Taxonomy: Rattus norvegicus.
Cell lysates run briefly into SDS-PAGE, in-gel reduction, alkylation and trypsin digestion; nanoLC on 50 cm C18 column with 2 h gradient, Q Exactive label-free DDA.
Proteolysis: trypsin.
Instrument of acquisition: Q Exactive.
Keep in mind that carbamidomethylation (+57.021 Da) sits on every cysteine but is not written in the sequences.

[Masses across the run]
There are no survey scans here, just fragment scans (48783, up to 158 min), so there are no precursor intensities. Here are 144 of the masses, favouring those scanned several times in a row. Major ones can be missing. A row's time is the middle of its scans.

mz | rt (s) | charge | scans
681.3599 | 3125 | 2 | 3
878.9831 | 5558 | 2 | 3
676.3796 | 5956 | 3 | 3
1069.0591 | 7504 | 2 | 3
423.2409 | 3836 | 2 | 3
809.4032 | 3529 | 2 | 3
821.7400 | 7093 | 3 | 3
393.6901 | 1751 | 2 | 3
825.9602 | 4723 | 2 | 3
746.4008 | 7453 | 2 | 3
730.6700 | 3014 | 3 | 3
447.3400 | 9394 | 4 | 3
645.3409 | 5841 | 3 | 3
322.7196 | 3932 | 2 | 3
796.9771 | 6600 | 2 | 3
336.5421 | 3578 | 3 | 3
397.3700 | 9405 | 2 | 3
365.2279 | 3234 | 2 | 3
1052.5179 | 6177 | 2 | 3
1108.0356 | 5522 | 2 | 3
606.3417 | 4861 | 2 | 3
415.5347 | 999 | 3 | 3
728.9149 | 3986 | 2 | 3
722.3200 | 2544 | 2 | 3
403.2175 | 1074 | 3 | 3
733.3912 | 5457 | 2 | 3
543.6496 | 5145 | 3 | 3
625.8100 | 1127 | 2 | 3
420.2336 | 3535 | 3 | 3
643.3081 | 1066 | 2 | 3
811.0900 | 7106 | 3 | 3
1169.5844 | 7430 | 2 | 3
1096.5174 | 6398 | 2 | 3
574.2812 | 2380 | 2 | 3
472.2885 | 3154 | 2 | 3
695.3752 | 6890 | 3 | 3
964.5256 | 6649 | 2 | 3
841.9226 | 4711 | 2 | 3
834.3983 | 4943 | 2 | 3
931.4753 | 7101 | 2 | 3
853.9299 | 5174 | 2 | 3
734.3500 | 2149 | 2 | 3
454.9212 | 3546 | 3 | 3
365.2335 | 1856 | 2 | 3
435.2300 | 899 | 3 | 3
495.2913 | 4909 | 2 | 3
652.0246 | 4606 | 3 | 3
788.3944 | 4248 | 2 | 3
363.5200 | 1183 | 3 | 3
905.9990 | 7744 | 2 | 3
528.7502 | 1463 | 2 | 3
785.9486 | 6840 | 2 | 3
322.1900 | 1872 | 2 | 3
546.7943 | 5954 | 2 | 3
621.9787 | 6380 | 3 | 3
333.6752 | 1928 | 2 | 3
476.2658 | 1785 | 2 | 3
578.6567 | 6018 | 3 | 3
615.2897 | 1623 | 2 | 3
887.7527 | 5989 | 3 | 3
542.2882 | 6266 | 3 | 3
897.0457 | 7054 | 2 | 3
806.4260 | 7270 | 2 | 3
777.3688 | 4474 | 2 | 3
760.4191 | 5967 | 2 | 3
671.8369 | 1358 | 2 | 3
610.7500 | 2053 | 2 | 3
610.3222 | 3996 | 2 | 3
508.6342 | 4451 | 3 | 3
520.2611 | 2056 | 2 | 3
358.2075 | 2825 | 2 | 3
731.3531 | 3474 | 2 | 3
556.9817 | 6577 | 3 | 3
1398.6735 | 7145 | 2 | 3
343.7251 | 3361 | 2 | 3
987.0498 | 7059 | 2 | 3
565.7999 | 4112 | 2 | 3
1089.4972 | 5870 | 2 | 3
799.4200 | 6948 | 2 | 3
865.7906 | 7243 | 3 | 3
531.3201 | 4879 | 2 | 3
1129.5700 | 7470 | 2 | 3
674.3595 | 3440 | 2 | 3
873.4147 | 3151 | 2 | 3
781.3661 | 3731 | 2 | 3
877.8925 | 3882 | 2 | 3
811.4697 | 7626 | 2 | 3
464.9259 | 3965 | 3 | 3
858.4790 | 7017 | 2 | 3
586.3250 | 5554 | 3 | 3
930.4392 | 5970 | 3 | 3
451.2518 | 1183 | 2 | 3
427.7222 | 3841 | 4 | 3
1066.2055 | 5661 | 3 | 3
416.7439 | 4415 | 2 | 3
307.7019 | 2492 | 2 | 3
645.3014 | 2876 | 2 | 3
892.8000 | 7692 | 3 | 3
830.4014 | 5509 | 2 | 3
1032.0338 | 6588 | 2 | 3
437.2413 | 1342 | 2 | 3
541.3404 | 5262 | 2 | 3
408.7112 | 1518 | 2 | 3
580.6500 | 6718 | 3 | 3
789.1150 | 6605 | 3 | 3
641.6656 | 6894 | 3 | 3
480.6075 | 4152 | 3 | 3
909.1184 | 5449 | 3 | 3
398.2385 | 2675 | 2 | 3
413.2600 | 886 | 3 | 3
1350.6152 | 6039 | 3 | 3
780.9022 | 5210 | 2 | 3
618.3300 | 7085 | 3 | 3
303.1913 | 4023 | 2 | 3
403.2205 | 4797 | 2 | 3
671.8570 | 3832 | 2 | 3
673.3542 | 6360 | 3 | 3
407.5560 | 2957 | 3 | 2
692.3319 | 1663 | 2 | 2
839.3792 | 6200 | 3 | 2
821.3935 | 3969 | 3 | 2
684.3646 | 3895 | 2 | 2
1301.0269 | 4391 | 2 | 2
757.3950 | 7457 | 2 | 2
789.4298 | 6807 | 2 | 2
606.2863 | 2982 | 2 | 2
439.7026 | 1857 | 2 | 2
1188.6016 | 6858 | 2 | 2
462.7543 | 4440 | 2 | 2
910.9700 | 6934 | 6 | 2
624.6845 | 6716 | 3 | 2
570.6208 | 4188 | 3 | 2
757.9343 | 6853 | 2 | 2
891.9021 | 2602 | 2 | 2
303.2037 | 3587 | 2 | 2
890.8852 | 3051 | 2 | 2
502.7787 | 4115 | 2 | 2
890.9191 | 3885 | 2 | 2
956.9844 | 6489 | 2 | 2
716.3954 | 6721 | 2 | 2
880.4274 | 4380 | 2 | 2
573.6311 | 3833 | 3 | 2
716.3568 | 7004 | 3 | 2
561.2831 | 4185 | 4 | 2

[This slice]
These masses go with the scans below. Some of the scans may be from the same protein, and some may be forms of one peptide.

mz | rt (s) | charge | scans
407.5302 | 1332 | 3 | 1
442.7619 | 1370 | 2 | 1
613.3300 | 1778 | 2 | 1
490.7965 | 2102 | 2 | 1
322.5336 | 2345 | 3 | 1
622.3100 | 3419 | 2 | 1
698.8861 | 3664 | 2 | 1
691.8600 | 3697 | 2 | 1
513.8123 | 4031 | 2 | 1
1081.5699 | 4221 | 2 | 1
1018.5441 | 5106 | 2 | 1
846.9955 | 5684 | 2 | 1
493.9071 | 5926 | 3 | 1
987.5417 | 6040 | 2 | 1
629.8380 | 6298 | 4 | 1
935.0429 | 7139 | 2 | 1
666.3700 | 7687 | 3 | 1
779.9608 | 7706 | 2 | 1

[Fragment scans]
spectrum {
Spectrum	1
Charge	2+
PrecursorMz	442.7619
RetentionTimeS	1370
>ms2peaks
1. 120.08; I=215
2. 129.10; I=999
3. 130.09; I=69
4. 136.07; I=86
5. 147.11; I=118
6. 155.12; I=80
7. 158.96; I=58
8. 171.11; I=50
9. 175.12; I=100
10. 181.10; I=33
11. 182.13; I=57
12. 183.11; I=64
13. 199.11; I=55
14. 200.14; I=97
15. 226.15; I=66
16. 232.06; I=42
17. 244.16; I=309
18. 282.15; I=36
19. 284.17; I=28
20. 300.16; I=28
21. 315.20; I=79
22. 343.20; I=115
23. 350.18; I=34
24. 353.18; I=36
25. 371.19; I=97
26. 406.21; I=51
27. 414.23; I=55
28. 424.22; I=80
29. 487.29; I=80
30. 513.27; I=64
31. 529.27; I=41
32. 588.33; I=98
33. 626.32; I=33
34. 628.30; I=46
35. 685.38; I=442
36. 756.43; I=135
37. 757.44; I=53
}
Peak labels: [(129.10, "y1-H2O"), (130.09, "y1-NH3"), (147.11, "y1"), (171.11, "int PT-CO"), (181.10, "int PT-H2O"), (182.13, "b2-H2O"), (183.11, "b2-NH3"), (199.11, "int PT"), (200.14, "b2"), (226.15, "y2-H2O"), (244.16, "y2"), (315.20, "y3"), (343.20, "y7²⁺"), (487.29, "y5"), (588.33, "y6"), (685.38, "y7"), (756.43, "y8")]
Suggested sequence: KAPTTAAPK [0.99]
Source protein: Nascent polypeptide associated complex subunit alpha (Naca, M0R9L0)

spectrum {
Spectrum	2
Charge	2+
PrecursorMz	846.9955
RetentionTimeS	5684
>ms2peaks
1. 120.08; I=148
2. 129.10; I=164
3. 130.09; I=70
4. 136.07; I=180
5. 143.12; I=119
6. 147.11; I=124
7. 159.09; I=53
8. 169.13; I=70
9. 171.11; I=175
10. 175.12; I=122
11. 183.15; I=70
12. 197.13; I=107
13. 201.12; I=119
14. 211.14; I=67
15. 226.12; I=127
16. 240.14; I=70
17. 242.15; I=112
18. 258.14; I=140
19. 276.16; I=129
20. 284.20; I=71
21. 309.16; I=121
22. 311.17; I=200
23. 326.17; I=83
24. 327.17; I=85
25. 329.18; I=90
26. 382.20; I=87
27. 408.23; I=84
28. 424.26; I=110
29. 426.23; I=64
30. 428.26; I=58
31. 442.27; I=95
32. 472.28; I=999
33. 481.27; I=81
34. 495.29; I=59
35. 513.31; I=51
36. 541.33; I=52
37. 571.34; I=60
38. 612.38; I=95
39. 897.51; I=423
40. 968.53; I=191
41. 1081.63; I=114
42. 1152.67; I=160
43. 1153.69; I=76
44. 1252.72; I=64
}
Peak labels: [(129.10, "y1-H2O"), (130.09, "y1-NH3"), (143.12, "a2"), (147.11, "y1"), (169.13, "int VP-CO"), (171.11, "b2"), (197.13, "int VP"), (201.12, "int LS"), (226.12, "int PQ"), (242.15, "int AVA"), (258.14, "y2-H2O"), (276.16, "y2"), (284.20, "b3"), (309.16, "int PQT-H2O"), (311.17, "int QTV-H2O"), (326.17, "int PVE"), (327.17, "int PQT"), (329.18, "int QTV"), (424.26, "b5-H2O"), (442.27, "b5"), (472.28, "y4"), (541.33, "b6"), (571.34, "y5"), (612.38, "b7"), (897.51, "y8"), (968.53, "y9"), (1081.63, "y10"), (1152.67, "y11")]
Suggested sequence: GLLSAVALAPQTVPVEK [0.99]
Source protein: Nascent polypeptide associated complex subunit alpha (Naca, M0R9L0)

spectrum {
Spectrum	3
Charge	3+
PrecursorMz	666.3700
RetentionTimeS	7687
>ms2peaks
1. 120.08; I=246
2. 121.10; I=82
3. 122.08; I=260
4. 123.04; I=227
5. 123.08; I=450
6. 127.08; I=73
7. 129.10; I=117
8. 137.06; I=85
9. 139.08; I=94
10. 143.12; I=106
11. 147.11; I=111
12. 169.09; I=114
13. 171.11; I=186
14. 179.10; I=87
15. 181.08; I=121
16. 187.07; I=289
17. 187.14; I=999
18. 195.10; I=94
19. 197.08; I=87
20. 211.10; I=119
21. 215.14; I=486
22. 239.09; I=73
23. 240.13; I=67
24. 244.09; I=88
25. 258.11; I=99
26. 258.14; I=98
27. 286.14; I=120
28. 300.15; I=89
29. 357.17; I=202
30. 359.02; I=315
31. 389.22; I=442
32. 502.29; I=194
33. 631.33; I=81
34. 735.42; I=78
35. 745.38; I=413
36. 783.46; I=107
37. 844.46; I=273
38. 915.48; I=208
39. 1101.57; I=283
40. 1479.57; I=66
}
Peak labels: [(129.10, "y1-H2O"), (143.12, "int LG-CO"), (147.11, "y1"), (171.11, "int LG"), (187.07, "int GE"), (187.14, "a2"), (215.14, "b2"), (244.09, "int NE"), (258.11, "int GEA"), (258.14, "y2-NH3"), (286.14, "int GEV"), (300.15, "int LGE"), (389.22, "y3"), (502.29, "y4"), (631.33, "y5"), (745.38, "y6"), (783.46, "b8"), (844.46, "y7"), (915.48, "y8"), (1101.57, "y10")]
Suggested sequence: TLLGEVVALGEAVNELNQK [0.99]
Source protein: Spectrin repeat containing nuclear envelope protein 1 (Syne1, A0ABK0LEP2)

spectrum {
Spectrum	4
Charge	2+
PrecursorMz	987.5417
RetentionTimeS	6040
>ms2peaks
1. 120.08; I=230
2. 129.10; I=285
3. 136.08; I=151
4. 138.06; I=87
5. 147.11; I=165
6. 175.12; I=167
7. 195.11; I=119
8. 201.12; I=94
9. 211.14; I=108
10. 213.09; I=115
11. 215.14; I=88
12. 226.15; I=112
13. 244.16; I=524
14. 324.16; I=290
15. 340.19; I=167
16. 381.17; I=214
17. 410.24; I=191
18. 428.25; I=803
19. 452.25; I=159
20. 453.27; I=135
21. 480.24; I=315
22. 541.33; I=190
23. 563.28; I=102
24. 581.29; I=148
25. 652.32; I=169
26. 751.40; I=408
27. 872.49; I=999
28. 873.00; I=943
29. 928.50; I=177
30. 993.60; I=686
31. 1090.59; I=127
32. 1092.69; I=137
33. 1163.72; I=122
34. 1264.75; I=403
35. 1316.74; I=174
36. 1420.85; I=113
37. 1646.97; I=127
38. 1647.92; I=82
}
Peak labels: [(129.10, "y1-H2O"), (147.11, "y1"), (195.11, "int PP"), (201.12, "int VT"), (211.14, "int PL"), (213.09, "b2-H2O"), (226.15, "y2-H2O"), (244.16, "y2"), (324.16, "int PPE"), (340.19, "int PLE"), (410.24, "y4-H2O"), (428.25, "y4"), (453.27, "int PLEI"), (480.24, "int PPEGV"), (541.33, "y5"), (872.49, "y17²⁺"), (993.60, "y9"), (1092.69, "y10"), (1163.72, "y11"), (1264.75, "y12"), (1420.85, "y14"), (1646.97, "y16")]
Suggested sequence: ETPPEGVTAVPLEILPSPK [0.99]
Source protein: Nascent polypeptide associated complex subunit alpha (Naca, M0R9L0)

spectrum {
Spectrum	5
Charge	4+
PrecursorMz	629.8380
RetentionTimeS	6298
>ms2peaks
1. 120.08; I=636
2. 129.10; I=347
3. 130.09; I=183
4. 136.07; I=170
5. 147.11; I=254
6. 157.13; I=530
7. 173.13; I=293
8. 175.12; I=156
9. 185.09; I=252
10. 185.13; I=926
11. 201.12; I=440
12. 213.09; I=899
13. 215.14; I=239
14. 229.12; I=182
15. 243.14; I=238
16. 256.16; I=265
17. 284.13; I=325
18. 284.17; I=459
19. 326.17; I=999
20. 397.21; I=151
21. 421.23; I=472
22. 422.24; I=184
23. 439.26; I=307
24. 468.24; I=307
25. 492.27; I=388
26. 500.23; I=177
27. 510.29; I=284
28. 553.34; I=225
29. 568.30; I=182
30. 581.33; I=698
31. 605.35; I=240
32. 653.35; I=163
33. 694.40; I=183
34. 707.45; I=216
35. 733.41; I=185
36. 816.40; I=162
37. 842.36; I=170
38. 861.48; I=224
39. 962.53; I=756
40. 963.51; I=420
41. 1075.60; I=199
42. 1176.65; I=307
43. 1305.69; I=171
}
Peak labels: [(129.10, "y1-H2O"), (130.09, "y1-NH3"), (147.11, "y1"), (157.13, "a2"), (173.13, "int SL-CO"), (185.09, "int PD-CO"), (185.13, "b2"), (201.12, "int SL"), (213.09, "int PD"), (215.14, "int TI"), (229.12, "int DL"), (243.14, "int LE"), (256.16, "b3"), (284.13, "int APD"), (284.17, "y2"), (326.17, "int PDL"), (397.21, "int APDL"), (421.23, "y3"), (468.24, "b5"), (492.27, "y4"), (568.30, "int PDLLE"), (581.33, "b6"), (605.35, "y5"), (653.35, "y11²⁺"), (694.40, "b7"), (733.41, "y6"), (861.48, "y7"), (962.53, "y8"), (1075.60, "y9"), (1176.65, "y10"), (1305.69, "y11")]
Suggested sequence: LAAPDLLETSSLETITQQLAHHK [0.99]
Source protein: Spectrin repeat containing nuclear envelope protein 1 (Syne1, A0ABK0LEP2)

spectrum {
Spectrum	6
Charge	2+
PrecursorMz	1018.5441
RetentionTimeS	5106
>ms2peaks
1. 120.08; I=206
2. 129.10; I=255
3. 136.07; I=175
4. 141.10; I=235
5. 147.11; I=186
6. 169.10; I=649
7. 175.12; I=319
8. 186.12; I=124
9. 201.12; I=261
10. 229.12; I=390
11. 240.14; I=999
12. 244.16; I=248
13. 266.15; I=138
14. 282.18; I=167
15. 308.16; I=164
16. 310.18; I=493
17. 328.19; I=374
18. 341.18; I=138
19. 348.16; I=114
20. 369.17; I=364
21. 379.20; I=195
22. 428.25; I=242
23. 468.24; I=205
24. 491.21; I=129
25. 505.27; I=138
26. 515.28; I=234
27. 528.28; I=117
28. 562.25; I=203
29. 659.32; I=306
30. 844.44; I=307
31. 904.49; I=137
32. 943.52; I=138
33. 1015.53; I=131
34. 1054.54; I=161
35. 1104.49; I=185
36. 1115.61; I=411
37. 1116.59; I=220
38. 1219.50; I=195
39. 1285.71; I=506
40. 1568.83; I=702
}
Peak labels: [(129.10, "y1-H2O"), (147.11, "y1"), (201.12, "a2"), (229.12, "b2"), (240.14, "int PAA"), (244.16, "y2"), (308.16, "b3-H2O"), (341.18, "int PSVG"), (379.20, "b4-H2O"), (428.25, "y4"), (468.24, "b5"), (515.28, "y5"), (844.44, "y8"), (904.49, "y19²⁺"), (943.52, "y9"), (1115.61, "y11"), (1285.71, "y13"), (1568.83, "y16")]
Suggested sequence: EVPAAPSVGITAVSEISPSPK [0.99]
Source protein: Nascent polypeptide associated complex subunit alpha (Naca, M0R9L0)

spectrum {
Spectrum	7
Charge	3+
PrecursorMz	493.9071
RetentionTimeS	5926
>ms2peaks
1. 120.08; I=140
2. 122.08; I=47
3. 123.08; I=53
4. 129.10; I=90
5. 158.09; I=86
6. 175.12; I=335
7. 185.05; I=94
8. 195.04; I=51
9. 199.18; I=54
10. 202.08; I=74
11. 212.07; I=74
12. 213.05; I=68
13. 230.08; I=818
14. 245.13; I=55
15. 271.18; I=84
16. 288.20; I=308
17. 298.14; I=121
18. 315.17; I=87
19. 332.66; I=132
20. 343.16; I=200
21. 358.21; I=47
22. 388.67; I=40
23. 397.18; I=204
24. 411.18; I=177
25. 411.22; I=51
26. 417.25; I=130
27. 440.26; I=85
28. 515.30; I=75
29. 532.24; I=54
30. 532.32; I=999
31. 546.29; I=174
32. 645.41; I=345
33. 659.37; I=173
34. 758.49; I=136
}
Peak labels: -
Suggested sequence: none found

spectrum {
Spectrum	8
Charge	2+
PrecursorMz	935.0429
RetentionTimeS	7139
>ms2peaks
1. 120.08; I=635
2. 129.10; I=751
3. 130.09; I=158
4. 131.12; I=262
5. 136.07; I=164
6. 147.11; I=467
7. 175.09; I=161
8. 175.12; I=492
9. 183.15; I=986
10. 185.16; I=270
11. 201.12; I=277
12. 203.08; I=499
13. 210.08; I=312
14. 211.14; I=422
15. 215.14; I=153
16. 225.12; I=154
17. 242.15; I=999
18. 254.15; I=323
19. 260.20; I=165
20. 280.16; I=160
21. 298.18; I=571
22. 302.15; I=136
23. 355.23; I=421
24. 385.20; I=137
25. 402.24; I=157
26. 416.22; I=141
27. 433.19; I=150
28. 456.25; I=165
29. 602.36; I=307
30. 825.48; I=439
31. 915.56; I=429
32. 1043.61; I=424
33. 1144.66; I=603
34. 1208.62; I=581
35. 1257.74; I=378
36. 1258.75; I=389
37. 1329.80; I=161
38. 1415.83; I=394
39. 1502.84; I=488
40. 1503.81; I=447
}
Peak labels: [(129.10, "a2"), (175.12, "y1"), (254.15, "b3"), (280.16, "int PIS-H2O"), (298.18, "int PIS"), (402.24, "y3"), (602.36, "y5"), (915.56, "y8"), (1043.61, "y9"), (1144.66, "y10"), (1257.74, "y11"), (1415.83, "y13"), (1502.84, "y14")]
Suggested sequence: GVPISSALTQSLLSLNLR [0.99]
Source protein: Nascent polypeptide associated complex subunit alpha (Naca, M0R9L0)

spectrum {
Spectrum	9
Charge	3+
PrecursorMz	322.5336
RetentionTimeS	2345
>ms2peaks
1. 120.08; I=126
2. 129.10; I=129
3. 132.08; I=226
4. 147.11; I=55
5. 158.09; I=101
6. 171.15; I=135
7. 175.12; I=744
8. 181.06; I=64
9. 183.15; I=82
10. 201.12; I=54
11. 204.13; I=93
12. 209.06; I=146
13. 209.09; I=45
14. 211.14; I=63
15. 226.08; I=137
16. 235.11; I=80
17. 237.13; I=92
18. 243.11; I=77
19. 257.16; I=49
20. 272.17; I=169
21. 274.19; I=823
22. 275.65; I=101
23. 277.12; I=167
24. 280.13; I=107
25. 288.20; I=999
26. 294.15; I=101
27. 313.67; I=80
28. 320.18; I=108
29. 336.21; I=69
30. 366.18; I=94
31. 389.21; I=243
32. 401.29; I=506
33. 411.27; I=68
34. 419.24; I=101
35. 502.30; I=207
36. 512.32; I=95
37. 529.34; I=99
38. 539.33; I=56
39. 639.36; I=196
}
Peak labels: [(158.09, "y1-NH3"), (175.12, "y1"), (211.14, "b2-NH3"), (257.16, "y2-NH3"), (274.19, "y2"), (320.18, "y5²⁺"), (336.21, "int VVH"), (366.18, "int HLD"), (389.21, "y3"), (502.30, "y4"), (639.36, "y5")]
Suggested sequence: KVVHLDVR [0.99]
Source protein: Apoptosis-inducing factor 1, mitochondrial (Aifm1, Q9JM53)

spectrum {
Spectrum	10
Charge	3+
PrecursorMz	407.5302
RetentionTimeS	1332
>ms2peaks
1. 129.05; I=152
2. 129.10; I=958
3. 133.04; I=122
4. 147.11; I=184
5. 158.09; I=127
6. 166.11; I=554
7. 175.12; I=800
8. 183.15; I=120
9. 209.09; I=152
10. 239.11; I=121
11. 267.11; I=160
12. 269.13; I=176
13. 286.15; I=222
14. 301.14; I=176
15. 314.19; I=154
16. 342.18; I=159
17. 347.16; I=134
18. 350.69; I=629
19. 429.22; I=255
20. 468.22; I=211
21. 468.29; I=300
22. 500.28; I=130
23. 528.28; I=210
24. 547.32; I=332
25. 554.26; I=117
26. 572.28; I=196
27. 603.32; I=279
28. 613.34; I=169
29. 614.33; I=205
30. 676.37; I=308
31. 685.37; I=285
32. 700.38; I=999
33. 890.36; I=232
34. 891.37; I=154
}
Peak labels: [(133.04, "imm(C(cam))"), (158.09, "y1-NH3"), (166.11, "y2²⁺"), (175.12, "y1"), (269.13, "b2-NH3"), (286.15, "b2"), (314.19, "y2-NH3"), (347.16, "y5²⁺"), (429.22, "y3-NH3"), (468.22, "y7²⁺"), (500.28, "a4"), (528.28, "b4"), (890.36, "b7")]
Suggested sequence: ERLESCDRR [0.99]
Source protein: Cytochrome b-c1 complex subunit 6, mitochondrial (Uqcrh, Q5M9I5)

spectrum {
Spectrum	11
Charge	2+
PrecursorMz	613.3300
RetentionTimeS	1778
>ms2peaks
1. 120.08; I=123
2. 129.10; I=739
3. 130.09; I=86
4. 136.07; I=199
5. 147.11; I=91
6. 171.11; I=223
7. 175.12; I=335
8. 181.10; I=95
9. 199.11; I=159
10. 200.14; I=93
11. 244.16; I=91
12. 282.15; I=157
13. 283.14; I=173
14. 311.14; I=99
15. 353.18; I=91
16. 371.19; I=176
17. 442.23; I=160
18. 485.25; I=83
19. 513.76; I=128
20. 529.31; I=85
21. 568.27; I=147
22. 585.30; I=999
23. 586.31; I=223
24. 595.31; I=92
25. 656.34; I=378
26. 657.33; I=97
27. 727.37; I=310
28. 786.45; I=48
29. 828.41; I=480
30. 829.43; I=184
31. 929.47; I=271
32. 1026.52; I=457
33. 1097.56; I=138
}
Peak labels: [(171.11, "int PT-CO"), (175.12, "y1"), (181.10, "int PT-H2O"), (199.11, "int PT"), (200.14, "b2"), (282.15, "int PPS"), (353.18, "int APPS"), (513.76, "y10²⁺"), (568.27, "y5-NH3"), (585.30, "y5"), (727.37, "y7"), (828.41, "y8"), (929.47, "y9"), (1026.52, "y10"), (1097.56, "y11")]
Suggested sequence: KAPTTAAPPSER [0.99]
Source protein: Nascent polypeptide associated complex subunit alpha (Naca, M0R9L0)

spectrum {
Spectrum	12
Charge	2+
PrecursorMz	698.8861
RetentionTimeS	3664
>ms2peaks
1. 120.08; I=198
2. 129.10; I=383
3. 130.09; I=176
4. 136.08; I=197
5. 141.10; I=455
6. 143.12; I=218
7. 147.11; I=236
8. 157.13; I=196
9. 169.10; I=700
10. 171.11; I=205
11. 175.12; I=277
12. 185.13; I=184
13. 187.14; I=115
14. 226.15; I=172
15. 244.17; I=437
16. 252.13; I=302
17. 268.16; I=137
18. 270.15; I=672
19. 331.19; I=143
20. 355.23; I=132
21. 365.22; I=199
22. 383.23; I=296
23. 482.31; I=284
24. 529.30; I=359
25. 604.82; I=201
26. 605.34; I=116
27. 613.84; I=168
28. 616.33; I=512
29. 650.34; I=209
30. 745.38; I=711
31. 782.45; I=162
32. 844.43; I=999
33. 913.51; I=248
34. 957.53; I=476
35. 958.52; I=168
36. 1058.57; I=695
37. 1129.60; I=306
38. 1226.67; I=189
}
Peak labels: [(129.10, "y1-H2O"), (130.09, "y1-NH3"), (141.10, "int AP-CO"), (143.12, "a2"), (147.11, "y1"), (169.10, "int AP"), (171.11, "b2"), (226.15, "y2-H2O"), (244.17, "y2"), (252.13, "int PAT-H2O"), (268.16, "b3"), (270.15, "int PAT"), (331.19, "y3"), (383.23, "int PATL"), (529.30, "y5"), (604.82, "y12-H2O²⁺"), (613.84, "y12²⁺"), (616.33, "y6"), (745.38, "y7"), (844.43, "y8"), (957.53, "y9"), (1058.57, "y10"), (1129.60, "y11"), (1226.67, "y12")]
Suggested sequence: VAPATLVESPTSPK [0.99]
Source protein: Nascent polypeptide associated complex subunit alpha (Naca, M0R9L0)

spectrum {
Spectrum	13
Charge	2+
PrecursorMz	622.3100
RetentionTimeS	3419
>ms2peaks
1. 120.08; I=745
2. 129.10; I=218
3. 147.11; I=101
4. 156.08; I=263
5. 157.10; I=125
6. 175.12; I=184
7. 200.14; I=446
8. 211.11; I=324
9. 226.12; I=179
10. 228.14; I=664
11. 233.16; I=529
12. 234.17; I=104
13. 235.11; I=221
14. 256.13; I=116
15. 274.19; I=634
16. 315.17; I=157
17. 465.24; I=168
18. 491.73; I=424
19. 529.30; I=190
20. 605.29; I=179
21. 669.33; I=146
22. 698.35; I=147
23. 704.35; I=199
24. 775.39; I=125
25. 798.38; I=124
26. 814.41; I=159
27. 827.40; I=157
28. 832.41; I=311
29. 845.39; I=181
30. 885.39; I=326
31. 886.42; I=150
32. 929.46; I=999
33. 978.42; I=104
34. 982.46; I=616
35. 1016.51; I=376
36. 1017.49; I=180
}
Peak labels: [(129.10, "y1-H2O"), (147.11, "y1"), (200.14, "b2"), (315.17, "b3"), (465.24, "y8²⁺"), (929.46, "y8")]
Suggested sequence: KADTGKMYAMK [0.50]
Source protein: Beta-adrenergic receptor kinase 1 (Grk2, P26817) (or a close relative), if the peptide is right

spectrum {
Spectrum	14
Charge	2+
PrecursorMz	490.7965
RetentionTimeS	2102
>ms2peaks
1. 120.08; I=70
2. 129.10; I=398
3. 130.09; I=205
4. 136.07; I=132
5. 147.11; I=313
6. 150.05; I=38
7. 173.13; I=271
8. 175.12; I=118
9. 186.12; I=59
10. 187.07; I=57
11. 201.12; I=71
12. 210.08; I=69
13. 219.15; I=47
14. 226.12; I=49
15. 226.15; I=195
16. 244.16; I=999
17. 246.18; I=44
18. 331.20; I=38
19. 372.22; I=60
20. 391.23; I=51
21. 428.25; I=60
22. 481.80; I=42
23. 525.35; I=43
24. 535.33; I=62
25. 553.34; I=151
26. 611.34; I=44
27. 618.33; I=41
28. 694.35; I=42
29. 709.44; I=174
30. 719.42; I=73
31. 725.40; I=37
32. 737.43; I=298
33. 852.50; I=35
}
Peak labels: [(129.10, "y1-H2O"), (130.09, "y1-NH3"), (147.11, "y1"), (173.13, "int VT-CO"), (201.12, "int VT"), (226.15, "y2-H2O"), (244.16, "y2"), (331.20, "y3"), (428.25, "y4"), (481.80, "p-H2O²⁺"), (525.35, "a5"), (535.33, "b5-H2O"), (553.34, "b5"), (611.34, "y6-NH3"), (719.42, "b7-H2O"), (737.43, "b7")]
Suggested sequence: RVPVTPSPK [0.99]
Source protein: Nascent polypeptide associated complex subunit alpha (Naca, M0R9L0)

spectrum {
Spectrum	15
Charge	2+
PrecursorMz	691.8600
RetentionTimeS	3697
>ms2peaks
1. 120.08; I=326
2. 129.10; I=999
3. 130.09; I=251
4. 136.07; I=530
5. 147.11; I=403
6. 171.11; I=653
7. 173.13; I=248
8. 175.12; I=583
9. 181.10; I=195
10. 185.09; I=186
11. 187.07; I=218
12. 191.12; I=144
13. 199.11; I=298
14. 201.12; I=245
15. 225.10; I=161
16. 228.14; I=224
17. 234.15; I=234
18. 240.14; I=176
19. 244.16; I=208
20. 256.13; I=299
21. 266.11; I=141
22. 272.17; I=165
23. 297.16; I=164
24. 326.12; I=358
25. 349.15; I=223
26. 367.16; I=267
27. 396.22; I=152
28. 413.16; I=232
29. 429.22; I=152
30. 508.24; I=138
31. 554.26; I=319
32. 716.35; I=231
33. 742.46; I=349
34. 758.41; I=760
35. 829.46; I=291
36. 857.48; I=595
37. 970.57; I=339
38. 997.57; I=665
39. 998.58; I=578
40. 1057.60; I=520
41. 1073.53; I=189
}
Peak labels: [(175.12, "y1"), (228.14, "int GGI"), (326.12, "b3"), (413.16, "b4"), (508.24, "b5-H2O"), (758.41, "y7"), (857.48, "y8"), (970.57, "y9"), (1057.60, "y10")]
Suggested sequence: MGHSLVGGIVQER [0.90]
Source protein: Leucine-rich repeat transmembrane protein FLRT2 (Flrt2, D3ZTV3)

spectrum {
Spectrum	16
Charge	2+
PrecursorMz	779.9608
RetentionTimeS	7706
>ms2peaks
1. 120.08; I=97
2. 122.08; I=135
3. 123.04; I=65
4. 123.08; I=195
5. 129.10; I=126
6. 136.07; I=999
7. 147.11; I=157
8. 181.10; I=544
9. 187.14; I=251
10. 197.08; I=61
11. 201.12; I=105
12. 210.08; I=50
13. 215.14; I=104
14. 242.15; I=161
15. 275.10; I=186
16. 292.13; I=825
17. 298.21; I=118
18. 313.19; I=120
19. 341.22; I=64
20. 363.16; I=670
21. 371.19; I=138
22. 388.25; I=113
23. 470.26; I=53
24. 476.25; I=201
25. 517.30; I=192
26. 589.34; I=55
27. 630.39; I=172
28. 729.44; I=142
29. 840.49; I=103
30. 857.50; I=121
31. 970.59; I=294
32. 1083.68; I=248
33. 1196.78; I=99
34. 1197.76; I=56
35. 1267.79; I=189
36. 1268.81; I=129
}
Peak labels: [(129.10, "y1-H2O"), (136.07, "imm(Y)"), (147.11, "y1"), (242.15, "int LQ"), (275.10, "b2-NH3"), (292.13, "b2"), (298.21, "int ALL"), (313.19, "int QAL"), (341.22, "int LQV"), (363.16, "b3"), (388.25, "y3"), (470.26, "int QVLE"), (476.25, "b4"), (517.30, "y4"), (589.34, "b5"), (630.39, "y5"), (729.44, "y6"), (840.49, "y7-NH3"), (857.50, "y7"), (970.59, "y8"), (1083.68, "y9"), (1267.79, "y11")]
Suggested sequence: YQALLLQVLEQIK [0.99]
Source protein: Spectrin repeat containing nuclear envelope protein 1 (Syne1, A0ABK0LEP2)

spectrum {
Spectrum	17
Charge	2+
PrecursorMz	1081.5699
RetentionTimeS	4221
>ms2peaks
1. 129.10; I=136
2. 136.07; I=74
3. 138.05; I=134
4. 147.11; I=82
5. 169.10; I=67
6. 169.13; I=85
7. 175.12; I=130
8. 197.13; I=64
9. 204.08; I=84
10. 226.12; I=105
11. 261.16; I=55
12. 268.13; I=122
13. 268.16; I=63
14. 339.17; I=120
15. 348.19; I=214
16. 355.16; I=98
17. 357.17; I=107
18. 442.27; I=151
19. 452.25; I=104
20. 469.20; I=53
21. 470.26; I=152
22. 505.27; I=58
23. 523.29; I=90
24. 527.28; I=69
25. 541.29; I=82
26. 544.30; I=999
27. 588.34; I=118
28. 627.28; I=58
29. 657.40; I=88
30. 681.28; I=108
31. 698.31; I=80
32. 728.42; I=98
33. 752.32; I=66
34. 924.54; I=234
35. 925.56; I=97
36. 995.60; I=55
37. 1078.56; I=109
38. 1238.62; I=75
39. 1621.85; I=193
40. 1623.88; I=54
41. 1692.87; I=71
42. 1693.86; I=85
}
Peak labels: [(129.10, "y1-H2O"), (147.11, "y1"), (169.10, "b2"), (169.13, "int PV-CO"), (197.13, "int PV"), (226.12, "int PQ"), (261.16, "y2"), (268.16, "int APV"), (339.17, "b4-H2O"), (348.19, "y3"), (355.16, "int PQE"), (357.17, "b4"), (452.25, "b5-H2O"), (470.26, "b5"), (523.29, "b6-H2O"), (527.28, "y5-NH3"), (541.29, "b6"), (544.30, "y5"), (627.28, "int PQENSA"), (657.40, "y6"), (728.42, "y7"), (924.54, "y9"), (995.60, "y10"), (1238.62, "b13"), (1621.85, "y16"), (1692.87, "y17")]
Suggested sequence: APSTIAPQENSAAPVAIPVSNK [0.99]
Source protein: Nascent polypeptide associated complex subunit alpha (Naca, M0R9L0)

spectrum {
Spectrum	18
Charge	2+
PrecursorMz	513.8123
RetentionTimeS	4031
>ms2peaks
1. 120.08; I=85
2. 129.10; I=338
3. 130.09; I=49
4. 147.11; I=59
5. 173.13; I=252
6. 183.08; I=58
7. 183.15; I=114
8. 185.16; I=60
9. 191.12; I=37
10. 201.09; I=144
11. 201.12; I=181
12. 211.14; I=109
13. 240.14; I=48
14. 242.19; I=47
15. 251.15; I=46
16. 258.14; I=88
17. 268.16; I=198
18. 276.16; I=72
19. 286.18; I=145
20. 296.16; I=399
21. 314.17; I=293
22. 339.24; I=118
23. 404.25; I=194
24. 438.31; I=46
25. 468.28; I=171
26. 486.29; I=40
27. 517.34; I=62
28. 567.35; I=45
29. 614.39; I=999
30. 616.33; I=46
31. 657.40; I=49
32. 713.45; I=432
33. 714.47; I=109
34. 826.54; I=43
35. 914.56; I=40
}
Peak labels: [(129.10, "y1-H2O"), (130.09, "y1-NH3"), (147.11, "y1"), (173.13, "int SI-CO"), (183.08, "b2-H2O"), (183.15, "int PL-CO"), (201.09, "b2"), (201.12, "int SI"), (211.14, "int PL"), (242.19, "int LK"), (258.14, "y2-H2O"), (276.16, "y2"), (286.18, "a3"), (296.16, "b3-H2O"), (314.17, "b3"), (404.25, "y3"), (438.31, "int VPLK"), (468.28, "int PLKE"), (517.34, "y4"), (614.39, "y5"), (713.45, "y6"), (826.54, "y7")]
Suggested sequence: (ac)-ASIVPLKEK [0.99]
Source protein: ATP synthase F(0) complex subunit f, mitochondrial (Atp5mf, D3ZAF6)

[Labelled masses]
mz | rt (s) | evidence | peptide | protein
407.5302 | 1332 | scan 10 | ERLESCDRR | Uqcrh
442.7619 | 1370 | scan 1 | KAPTTAAPK | Naca
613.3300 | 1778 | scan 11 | KAPTTAAPPSER | Naca
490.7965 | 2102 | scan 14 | RVPVTPSPK | Naca
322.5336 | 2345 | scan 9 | KVVHLDVR | Aifm1
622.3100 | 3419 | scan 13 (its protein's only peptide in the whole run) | KADTGKMYAMK (uncertain) | Grk2 (or a close relative), if the peptide is right (rests on one peptide)
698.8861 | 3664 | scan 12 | VAPATLVESPTSPK | Naca
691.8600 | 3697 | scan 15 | MGHSLVGGIVQER | Flrt2
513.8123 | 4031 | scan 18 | (ac)-ASIVPLKEK | Atp5mf
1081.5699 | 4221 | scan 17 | APSTIAPQENSAAPVAIPVSNK | Naca
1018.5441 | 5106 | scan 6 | EVPAAPSVGITAVSEISPSPK | Naca
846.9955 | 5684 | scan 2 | GLLSAVALAPQTVPVEK | Naca
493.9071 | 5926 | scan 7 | unlabelled | -
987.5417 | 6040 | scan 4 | ETPPEGVTAVPLEILPSPK | Naca
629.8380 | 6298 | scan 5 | LAAPDLLETSSLETITQQLAHHK | Syne1
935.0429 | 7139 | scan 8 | GVPISSALTQSLLSLNLR | Naca
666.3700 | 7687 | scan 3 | TLLGEVVALGEAVNELNQK | Syne1
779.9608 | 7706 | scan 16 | YQALLLQVLEQIK | Syne1

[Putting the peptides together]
- Scans 1, 2, 4, 6, 8, 11, 12, 14 and 17: 9 peptides of Nascent polypeptide associated complex subunit alpha (Naca, M0R9L0). These scans cover residues 239-256, 931-944, 1128-1157, 1229-1237, 1406-1424, 1457-1468, 1576-1597 and 1807-1823 of its 2163 residues.
- Scans 3, 5 and 16: 3 peptides of Spectrin repeat containing nuclear envelope protein 1 (Syne1, A0ABK0LEP2). These scans cover residues 3674-3686, 3933-3955 and 4706-4724 of its 8820 residues.